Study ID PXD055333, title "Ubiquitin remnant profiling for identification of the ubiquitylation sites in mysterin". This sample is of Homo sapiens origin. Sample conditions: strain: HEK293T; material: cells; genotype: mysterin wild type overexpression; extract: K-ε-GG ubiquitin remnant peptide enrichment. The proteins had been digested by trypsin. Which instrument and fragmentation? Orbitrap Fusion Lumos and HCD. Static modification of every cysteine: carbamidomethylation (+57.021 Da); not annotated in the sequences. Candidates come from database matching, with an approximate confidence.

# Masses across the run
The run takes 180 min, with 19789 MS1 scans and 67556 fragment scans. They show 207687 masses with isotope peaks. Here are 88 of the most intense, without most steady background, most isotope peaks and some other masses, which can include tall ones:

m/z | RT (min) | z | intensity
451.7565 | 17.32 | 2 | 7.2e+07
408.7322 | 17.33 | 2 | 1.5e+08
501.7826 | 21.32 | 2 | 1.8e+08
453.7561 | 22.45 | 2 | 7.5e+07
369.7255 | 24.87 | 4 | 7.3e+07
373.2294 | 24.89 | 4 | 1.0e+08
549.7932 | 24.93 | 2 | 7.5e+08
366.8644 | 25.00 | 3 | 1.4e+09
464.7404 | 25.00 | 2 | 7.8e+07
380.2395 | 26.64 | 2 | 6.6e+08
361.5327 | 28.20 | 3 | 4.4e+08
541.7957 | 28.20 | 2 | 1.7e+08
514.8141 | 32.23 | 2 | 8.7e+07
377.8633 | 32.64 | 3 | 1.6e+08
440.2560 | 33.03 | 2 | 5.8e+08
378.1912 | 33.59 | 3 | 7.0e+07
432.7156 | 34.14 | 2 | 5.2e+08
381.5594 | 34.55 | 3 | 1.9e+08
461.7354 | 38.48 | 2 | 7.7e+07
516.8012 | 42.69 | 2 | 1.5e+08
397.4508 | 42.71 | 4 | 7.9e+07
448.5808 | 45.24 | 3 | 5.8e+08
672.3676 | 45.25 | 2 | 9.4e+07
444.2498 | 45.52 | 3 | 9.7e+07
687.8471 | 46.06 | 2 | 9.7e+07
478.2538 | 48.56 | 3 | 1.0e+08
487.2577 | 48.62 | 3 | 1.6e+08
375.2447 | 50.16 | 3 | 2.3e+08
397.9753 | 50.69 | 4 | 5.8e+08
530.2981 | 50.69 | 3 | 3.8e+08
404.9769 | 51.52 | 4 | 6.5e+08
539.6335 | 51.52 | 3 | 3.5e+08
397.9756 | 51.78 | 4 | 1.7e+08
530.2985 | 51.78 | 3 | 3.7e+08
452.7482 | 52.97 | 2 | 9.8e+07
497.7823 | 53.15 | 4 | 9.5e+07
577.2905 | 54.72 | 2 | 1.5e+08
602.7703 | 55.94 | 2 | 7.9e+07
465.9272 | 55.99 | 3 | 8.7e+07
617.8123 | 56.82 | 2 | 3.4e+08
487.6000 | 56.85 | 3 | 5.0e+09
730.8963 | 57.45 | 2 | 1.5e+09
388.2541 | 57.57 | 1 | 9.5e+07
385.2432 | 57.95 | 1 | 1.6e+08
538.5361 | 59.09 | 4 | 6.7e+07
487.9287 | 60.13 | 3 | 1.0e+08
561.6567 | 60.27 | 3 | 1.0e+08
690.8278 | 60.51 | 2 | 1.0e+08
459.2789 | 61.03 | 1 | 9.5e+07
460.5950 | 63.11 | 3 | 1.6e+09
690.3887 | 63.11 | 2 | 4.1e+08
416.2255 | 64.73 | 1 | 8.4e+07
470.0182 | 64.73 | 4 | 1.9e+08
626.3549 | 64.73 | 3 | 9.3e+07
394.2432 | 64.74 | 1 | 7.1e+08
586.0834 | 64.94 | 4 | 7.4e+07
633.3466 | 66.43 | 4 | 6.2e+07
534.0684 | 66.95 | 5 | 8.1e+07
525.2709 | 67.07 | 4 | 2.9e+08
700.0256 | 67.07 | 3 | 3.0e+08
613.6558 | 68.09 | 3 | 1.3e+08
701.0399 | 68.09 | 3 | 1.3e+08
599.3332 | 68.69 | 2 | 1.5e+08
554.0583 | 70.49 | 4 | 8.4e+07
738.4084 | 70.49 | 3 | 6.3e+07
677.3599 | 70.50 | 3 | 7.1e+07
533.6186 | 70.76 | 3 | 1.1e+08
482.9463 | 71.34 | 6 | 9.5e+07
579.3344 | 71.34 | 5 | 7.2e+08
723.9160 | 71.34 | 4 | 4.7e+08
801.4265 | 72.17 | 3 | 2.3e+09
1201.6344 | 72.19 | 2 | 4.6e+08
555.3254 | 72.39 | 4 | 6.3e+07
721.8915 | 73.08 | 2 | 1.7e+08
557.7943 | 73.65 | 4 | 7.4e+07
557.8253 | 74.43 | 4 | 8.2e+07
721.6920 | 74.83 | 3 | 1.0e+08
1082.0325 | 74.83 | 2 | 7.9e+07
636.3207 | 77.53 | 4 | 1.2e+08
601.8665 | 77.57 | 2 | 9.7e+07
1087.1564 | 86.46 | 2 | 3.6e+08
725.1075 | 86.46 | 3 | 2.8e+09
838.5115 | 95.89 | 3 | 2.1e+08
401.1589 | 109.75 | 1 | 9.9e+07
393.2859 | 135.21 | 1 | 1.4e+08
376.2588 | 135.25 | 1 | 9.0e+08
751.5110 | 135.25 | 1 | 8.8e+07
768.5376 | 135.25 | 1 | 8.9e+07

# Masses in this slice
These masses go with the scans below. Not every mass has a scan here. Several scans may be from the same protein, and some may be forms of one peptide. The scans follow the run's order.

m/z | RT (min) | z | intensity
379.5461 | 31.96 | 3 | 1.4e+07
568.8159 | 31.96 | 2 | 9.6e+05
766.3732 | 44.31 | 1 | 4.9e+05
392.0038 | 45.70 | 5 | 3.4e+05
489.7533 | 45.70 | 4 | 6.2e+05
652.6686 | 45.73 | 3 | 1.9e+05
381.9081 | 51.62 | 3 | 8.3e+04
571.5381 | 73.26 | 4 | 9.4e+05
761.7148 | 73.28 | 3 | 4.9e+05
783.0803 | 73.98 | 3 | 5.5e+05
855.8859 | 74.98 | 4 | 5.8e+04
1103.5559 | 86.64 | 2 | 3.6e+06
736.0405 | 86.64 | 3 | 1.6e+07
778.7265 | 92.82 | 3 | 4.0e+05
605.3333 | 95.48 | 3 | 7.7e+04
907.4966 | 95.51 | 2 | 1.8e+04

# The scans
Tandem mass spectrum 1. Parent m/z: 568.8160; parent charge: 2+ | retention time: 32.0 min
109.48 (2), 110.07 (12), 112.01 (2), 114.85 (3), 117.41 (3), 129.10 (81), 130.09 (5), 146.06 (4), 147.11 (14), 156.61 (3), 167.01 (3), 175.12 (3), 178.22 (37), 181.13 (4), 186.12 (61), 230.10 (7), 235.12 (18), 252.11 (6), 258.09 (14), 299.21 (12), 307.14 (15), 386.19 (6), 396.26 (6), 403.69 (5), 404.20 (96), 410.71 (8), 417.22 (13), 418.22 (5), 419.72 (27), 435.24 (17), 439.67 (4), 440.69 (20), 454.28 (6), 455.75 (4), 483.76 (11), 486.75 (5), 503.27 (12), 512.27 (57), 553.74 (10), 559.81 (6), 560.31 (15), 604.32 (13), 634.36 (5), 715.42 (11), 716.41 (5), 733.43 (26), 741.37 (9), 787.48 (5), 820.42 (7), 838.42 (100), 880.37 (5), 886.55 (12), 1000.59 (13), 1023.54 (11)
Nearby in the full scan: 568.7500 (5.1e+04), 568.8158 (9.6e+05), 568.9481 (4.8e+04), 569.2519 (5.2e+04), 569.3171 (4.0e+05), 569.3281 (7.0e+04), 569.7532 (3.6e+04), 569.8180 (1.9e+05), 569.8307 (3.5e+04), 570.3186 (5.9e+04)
Ranked matches:
  IGKPHTVPCK | 99%
Explained peaks: 147.11 y1; 307.14 y2; 404.20 y3; 503.27 y4; 604.32 y5; 741.37 y6; 838.42 y7; 419.72 y7 2+; 483.76 y8 2+; 1023.54 y9; 512.27 y9 2+; 299.21 b3; 396.26 b4; 634.36 b6; 733.43 b7; 129.10 y1-H2O; 130.09 y1-NH3; 386.19 y3-H2O; 820.42 y7-H2O; 410.71 y7-H2O 2+; 715.42 b7-H2O; 716.41 b7-NH3; 486.75 b9-H2O 2+; 559.81 p-H2O 2+; 186.12 int. GK; 230.10 int. PC-CO; 235.12 int. PH; 258.09 int. PC; 435.24 int. PHTV; 110.07 H immonium

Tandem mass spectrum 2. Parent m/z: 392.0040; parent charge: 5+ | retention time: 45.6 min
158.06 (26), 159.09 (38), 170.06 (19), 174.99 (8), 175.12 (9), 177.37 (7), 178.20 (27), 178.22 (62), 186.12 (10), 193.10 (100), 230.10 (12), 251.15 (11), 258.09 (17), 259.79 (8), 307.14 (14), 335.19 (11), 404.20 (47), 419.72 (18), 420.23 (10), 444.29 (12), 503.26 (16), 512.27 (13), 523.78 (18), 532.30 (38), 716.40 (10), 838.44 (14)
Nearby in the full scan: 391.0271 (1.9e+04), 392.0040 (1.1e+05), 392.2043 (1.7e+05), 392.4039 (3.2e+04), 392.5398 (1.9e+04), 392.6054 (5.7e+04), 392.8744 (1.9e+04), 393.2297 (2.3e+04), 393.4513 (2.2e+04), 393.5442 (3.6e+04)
Against scan 1, the neutral mass is about 819.37 Da heavier. Recurring here: that scan's y2, y3, y4, y7, y7 2+ and y9 2+.
Ranked matches:
  GYWGNK(+114.04)IGKPHTVPCK | 85%
Explained peaks: 307.14 y2; 404.20 y3; 503.26 y4; 838.44 y7; 419.72 y7 2+; 512.27 y9 2+; 193.10 a2; 186.12 int. GK; 230.10 int. PC-CO; 258.09 int. PC; 159.09 W immonium

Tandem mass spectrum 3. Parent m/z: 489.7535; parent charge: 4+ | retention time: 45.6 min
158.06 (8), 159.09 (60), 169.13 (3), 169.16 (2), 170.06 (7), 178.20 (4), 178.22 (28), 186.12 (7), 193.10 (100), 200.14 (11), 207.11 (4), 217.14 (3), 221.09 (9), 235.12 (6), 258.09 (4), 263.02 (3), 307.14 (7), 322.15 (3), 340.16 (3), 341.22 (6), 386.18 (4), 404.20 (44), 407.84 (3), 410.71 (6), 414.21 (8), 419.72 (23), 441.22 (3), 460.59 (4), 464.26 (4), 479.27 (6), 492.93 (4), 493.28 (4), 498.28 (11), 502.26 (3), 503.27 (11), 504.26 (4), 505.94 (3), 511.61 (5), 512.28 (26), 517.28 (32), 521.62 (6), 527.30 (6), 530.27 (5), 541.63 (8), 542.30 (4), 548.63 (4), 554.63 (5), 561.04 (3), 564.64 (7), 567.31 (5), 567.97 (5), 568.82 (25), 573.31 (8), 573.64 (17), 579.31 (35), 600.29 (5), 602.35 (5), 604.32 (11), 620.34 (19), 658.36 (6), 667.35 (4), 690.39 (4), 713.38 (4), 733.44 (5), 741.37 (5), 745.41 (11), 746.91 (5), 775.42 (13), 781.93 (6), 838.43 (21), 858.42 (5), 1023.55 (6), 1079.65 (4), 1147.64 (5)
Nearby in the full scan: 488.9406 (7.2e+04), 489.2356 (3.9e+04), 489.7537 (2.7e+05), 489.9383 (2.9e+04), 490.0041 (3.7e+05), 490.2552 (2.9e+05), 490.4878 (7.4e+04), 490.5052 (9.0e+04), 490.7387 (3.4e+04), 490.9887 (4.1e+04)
The same neutral mass as scan 2, in a different charge state and at about the same time. Shared peaks include that scan's y2, y3, y4, y7, y7 2+ and y9 2+.
Ranked matches:
  GYWGNK(+114.04)IGKPHTVPCK | 99%
Explained peaks: 307.14 y2; 404.20 y3; 503.27 y4; 604.32 y5; 741.37 y6; 838.43 y7; 419.72 y7 2+; 1023.55 y9; 512.28 y9 2+; 568.82 y10 2+; 746.91 y12 2+; 498.28 y12 3+; 775.42 y13 2+; 517.28 y13 3+; 579.31 y14 3+; 221.09 b2; 410.71 y7-H2O 2+; 193.10 a2; 186.12 int. GK; 235.12 int. PH; 258.09 int. PC; 414.21 int. GNK(+114.04); 527.30 int. GNK(+114.04)I; 600.29 int. WGNK(+114.04); 159.09 W immonium

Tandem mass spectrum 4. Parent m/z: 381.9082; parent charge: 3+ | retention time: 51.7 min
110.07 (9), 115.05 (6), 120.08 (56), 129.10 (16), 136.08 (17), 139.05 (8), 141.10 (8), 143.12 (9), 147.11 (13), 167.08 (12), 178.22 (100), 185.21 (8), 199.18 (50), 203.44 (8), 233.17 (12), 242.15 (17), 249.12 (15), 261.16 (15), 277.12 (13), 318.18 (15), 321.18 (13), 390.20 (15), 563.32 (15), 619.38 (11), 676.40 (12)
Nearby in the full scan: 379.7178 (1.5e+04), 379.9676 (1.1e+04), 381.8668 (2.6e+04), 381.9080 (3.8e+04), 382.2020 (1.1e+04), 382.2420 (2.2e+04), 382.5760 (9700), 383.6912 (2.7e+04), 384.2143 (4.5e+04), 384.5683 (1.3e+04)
Ranked matches:
  LQLILK(+114.04)SSK | 90%
Explained peaks: 147.11 y1; 321.18 y3; 563.32 y4; 676.40 y5; 242.15 b2; 129.10 y1-H2O

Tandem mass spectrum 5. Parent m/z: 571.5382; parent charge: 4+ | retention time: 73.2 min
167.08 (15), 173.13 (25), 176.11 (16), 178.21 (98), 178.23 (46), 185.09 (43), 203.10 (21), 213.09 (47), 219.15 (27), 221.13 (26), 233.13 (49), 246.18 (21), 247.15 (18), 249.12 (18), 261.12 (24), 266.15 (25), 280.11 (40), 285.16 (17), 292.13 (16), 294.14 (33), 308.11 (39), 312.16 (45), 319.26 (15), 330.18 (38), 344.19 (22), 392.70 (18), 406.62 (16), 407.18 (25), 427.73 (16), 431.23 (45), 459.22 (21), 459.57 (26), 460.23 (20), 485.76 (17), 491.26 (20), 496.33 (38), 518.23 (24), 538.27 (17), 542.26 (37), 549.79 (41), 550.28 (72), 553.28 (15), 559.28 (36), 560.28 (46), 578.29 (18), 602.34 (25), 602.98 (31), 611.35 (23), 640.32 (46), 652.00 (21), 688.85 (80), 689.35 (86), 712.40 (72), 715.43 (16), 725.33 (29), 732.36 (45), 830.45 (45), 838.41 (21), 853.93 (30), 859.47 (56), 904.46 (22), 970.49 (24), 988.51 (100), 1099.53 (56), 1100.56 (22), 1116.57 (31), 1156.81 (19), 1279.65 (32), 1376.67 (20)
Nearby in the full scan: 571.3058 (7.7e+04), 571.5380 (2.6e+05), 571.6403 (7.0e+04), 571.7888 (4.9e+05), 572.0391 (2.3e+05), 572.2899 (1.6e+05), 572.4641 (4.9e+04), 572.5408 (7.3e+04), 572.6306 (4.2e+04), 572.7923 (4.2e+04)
Ranked matches:
  ETVFTK(+114.04)SPYQEFTDHLVK | 99%
Explained peaks: 246.18 y2; 496.33 y4; 611.35 y5; 712.40 y6; 859.47 y7; 988.51 y8; 330.18 y8 3+; 1116.57 y9; 1279.65 y10; 640.32 y10 2+; 1376.67 y11; 688.85 y11 2+; 459.57 y11 3+; 732.36 y12 2+; 602.98 y14 3+; 652.00 y15 3+; 578.29 b5; 970.49 y8-H2O; 485.76 y8-H2O 2+; 1099.53 y9-NH3; 549.79 y9-H2O 2+; 550.28 y9-NH3 2+; 213.09 b2-H2O; 312.16 b3-H2O; 459.22 b4-H2O; 560.28 b5-H2O; 203.10 a2; 167.08 int. SP-H2O; 185.09 int. SP; 219.15 int. VF-CO; 221.13 int. FT-CO; 233.13 int. PY-CO; 247.15 int. VF; 249.12 int. FT; 261.12 int. PY; 292.13 int. YQ; 344.19 int. TK(+114.04); 431.23 int. TK(+114.04)S; 491.26 int. FTK(+114.04); 518.23 int. PYQE; 689.35 y11 2+ 13C

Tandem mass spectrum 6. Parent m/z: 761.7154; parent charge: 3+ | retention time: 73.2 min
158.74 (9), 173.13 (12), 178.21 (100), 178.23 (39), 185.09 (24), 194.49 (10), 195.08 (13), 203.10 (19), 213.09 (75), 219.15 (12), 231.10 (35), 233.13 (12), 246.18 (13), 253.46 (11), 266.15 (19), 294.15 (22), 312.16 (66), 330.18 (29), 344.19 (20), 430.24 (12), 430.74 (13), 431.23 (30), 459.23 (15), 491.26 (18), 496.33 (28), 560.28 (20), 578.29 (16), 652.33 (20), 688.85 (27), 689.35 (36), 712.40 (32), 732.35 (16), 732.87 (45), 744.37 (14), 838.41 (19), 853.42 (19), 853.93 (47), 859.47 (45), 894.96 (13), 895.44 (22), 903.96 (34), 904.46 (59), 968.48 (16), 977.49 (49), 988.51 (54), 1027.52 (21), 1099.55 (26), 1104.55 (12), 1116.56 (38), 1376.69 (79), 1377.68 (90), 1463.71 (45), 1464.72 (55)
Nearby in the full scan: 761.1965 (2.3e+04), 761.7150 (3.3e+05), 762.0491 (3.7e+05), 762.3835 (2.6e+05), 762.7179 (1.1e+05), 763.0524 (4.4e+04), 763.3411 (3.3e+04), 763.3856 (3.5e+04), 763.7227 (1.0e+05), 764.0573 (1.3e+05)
Same neutral mass as scan 5, in a different charge state and at about the same time. Recurring here: that scan's y4, y6, y7, y8, y9, y11, y11 2+ and y12 2+.
Ranked matches:
  ETVFTK(+114.04)SPYQEFTDHLVK | 99%
Explained peaks: 246.18 y2; 496.33 y4; 712.40 y6; 859.47 y7; 430.24 y7 2+; 988.51 y8; 1116.56 y9; 1376.69 y11; 688.85 y11 2+; 1463.71 y12; 732.35 y12 2+; 853.42 y13 2+; 903.96 y14 2+; 977.49 y15 2+; 231.10 b2; 578.29 b5; 1099.55 y9-NH3; 894.96 y14-H2O 2+; 895.44 y14-NH3 2+; 968.48 y15-H2O 2+; 213.09 b2-H2O; 312.16 b3-H2O; 459.23 b4-H2O; 560.28 b5-H2O; 203.10 a2; 185.09 int. SP; 330.18 int. K(+114.04)S; 344.19 int. TK(+114.04); 431.23 int. TK(+114.04)S; 491.26 int. FTK(+114.04); 689.35 y11 2+ 13C; 904.46 y14 2+ 13C; 1377.68 y11 13C; 1464.72 y12 13C

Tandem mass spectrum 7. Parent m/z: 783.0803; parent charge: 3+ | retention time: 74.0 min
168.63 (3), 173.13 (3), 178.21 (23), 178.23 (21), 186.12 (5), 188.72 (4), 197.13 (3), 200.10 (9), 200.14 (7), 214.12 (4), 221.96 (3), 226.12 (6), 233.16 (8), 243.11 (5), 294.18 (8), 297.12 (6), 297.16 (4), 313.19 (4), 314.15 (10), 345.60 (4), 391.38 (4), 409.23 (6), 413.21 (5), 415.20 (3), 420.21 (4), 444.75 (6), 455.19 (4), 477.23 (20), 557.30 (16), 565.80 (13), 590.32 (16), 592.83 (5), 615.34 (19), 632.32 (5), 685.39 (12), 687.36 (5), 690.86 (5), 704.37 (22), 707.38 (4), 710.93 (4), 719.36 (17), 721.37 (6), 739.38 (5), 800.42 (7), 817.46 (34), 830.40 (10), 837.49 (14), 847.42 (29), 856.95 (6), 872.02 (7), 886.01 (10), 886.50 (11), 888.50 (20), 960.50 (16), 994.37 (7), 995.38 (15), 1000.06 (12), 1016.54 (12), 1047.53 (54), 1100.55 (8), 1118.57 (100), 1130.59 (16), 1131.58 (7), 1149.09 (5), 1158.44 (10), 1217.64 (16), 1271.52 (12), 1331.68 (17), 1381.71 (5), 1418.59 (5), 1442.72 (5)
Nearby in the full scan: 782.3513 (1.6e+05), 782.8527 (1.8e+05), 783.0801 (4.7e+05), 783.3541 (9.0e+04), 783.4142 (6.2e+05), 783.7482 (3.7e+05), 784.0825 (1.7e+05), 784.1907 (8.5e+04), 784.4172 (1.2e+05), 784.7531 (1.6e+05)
Ranked matches:
  TK(+114.04)NVFIAQNVASLQELGGSEK | 99%
Explained peaks: 420.21 y4; 477.23 y5; 590.32 y6; 719.36 y7; 847.42 y8; 960.50 y9; 1047.53 y10; 1118.57 y11; 1217.64 y12; 1331.68 y13; 557.30 b4; 704.37 b5; 817.46 b6; 409.23 b6 2+; 888.50 b7; 444.75 b7 2+; 1016.54 b8; 1130.59 b9; 565.80 b9 2+; 615.34 b10 2+; 830.40 y8-NH3; 415.20 y8-H2O 2+; 1100.55 y11-H2O; 1442.72 y14-NH3; 721.37 y14-H2O 2+; 186.12 int. NV-CO; 200.10 int. AQ; 214.12 int. NV; 243.11 int. QN; 313.19 int. IAQ; 314.15 int. AQN; 413.21 int. AQNV

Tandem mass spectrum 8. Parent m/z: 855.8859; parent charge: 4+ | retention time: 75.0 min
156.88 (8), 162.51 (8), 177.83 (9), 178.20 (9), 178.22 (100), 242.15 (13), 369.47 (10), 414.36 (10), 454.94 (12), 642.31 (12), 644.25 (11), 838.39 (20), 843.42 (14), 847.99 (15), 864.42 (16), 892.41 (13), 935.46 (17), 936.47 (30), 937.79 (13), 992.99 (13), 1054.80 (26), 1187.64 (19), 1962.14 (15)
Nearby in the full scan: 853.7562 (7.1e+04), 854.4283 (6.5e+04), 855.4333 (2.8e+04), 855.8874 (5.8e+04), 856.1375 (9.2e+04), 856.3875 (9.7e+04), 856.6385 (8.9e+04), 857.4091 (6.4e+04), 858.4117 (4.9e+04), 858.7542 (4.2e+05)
Ranked matches:
  IQQFDDGGSDEEDIWEEK(+114.04)HIAFTPESQR | 60%
Explained peaks: 864.42 y7; 935.46 y8; 843.42 y13 2+; 936.47 y14 2+; 992.99 y15 2+; 242.15 b2

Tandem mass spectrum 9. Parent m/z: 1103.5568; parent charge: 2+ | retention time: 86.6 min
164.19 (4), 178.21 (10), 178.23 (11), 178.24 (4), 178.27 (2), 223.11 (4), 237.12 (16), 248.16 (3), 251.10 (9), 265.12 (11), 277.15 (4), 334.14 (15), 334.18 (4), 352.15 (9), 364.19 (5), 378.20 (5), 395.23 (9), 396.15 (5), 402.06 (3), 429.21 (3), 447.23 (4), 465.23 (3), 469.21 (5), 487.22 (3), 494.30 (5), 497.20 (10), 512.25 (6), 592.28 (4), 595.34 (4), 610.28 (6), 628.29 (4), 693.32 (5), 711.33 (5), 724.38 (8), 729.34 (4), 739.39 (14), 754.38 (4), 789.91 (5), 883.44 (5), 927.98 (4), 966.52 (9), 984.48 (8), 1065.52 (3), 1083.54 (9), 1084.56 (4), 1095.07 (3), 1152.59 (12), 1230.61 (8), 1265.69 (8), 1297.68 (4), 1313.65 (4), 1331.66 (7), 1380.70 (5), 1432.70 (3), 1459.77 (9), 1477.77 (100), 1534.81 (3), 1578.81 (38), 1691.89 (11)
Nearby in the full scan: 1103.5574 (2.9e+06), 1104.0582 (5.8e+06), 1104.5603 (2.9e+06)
Ranked matches:
  TYSYLTPDLWK(+114.04)ETVFTK | 99%
Explained peaks: 248.16 y2; 395.23 y3; 494.30 y4; 595.34 y5; 724.38 y6; 966.52 y7; 1152.59 y8; 1265.69 y9; 1380.70 y10; 1477.77 y11; 739.39 y11 2+; 1578.81 y12; 789.91 y12 2+; 1691.89 y13; 927.98 y14 2+; 265.12 b2; 352.15 b3; 628.29 b5; 729.34 b6; 378.20 y3-NH3; 1459.77 y11-H2O; 334.14 b3-H2O; 497.20 b4-H2O; 610.28 b5-H2O; 711.33 b6-H2O; 237.12 a2; 223.11 int. YS-CO; 251.10 int. YS; 277.15 int. YL; 364.19 int. SYL; 465.23 int. SYLT; 512.25 int. PDLW; 754.38 int. PDLWK(+114.04)

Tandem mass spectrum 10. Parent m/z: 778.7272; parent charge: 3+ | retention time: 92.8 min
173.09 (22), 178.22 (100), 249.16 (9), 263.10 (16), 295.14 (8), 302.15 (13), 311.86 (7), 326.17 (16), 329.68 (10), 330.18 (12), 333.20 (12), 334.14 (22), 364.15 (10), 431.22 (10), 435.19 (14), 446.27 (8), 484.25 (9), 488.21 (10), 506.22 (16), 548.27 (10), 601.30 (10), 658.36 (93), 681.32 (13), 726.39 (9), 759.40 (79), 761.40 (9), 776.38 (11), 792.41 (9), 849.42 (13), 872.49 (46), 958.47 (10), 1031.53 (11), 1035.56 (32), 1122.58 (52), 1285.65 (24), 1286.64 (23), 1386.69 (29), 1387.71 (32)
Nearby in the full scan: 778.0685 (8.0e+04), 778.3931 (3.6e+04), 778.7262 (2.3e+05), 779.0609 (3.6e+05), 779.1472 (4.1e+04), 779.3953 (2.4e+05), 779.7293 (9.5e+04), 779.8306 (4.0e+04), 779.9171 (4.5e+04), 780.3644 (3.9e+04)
Ranked matches:
  ATFDAISK(+114.04)TYSYLTPDLWK | 99%
Explained peaks: 333.20 y2; 446.27 y3; 658.36 y5; 329.68 y5 2+; 759.40 y6; 872.49 y7; 1035.56 y8; 1122.58 y9; 1285.65 y10; 1386.69 y11; 173.09 b2; 435.19 b4; 506.22 b5; 302.15 b3-H2O; 488.21 b5-H2O; 601.30 b6-H2O; 1031.53 b9-H2O; 263.10 int. FD; 326.17 int. PDL; 330.18 int. SK(+114.04); 334.14 int. FDA; 364.15 int. TFD; 431.22 int. SK(+114.04)T; 1387.71 y11 13C

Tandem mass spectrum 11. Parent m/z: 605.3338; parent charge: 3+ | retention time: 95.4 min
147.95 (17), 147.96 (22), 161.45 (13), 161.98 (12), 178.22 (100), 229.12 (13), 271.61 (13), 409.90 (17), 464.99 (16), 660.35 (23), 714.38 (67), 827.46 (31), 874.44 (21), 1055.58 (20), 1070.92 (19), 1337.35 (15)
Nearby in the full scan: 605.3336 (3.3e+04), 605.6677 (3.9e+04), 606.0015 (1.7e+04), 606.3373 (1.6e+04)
Ranked matches:
  K(+114.04)AAQFVDLLGYFSLK | 90%
Explained peaks: 714.38 y6; 827.46 y7; 1055.58 y9; 660.35 b5; 874.44 b7

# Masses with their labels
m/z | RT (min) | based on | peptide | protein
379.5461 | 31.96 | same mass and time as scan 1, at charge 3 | IGKPHTVPCK | RPS2
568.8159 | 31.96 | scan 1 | IGKPHTVPCK | RPS2
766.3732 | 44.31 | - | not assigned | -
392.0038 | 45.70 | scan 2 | GYWGNK(+114.04)IGKPHTVPCK | RPS2
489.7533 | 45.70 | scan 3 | GYWGNK(+114.04)IGKPHTVPCK | RPS2
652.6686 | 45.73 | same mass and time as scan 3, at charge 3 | GYWGNK(+114.04)IGKPHTVPCK | RPS2
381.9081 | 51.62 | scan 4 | LQLILK(+114.04)SSK | EDRF1
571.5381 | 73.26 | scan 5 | ETVFTK(+114.04)SPYQEFTDHLVK | RPS2
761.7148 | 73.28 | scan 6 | ETVFTK(+114.04)SPYQEFTDHLVK | RPS2
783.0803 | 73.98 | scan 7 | TK(+114.04)NVFIAQNVASLQELGGSEK | UBR4
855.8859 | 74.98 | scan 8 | IQQFDDGGSDEEDIWEEK(+114.04)HIAFTPESQR (uncertain) | PPP6R3, if the peptide is right
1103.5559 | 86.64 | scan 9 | TYSYLTPDLWK(+114.04)ETVFTK | RPS2
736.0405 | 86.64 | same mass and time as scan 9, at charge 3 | TYSYLTPDLWK(+114.04)ETVFTK | RPS2
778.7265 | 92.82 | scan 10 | ATFDAISK(+114.04)TYSYLTPDLWK | RPS2
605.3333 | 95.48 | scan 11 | K(+114.04)AAQFVDLLGYFSLK | UBR4
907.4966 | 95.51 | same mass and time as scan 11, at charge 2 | K(+114.04)AAQFVDLLGYFSLK | UBR4

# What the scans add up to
- Scans 1, 2, 3, 5, 6, 9 and 10: 5 peptides of Small ribosomal subunit protein uS5 (RPS2, P15880). These scans cover residues 168-183 and 239-275 of its 293 residues.
- Scans 7 and 11: 2 peptides of E3 ubiquitin-protein ligase UBR4 (UBR4, Q5T4S7). These scans cover residues 235-255 and 3464-3478 of its 5183 residues.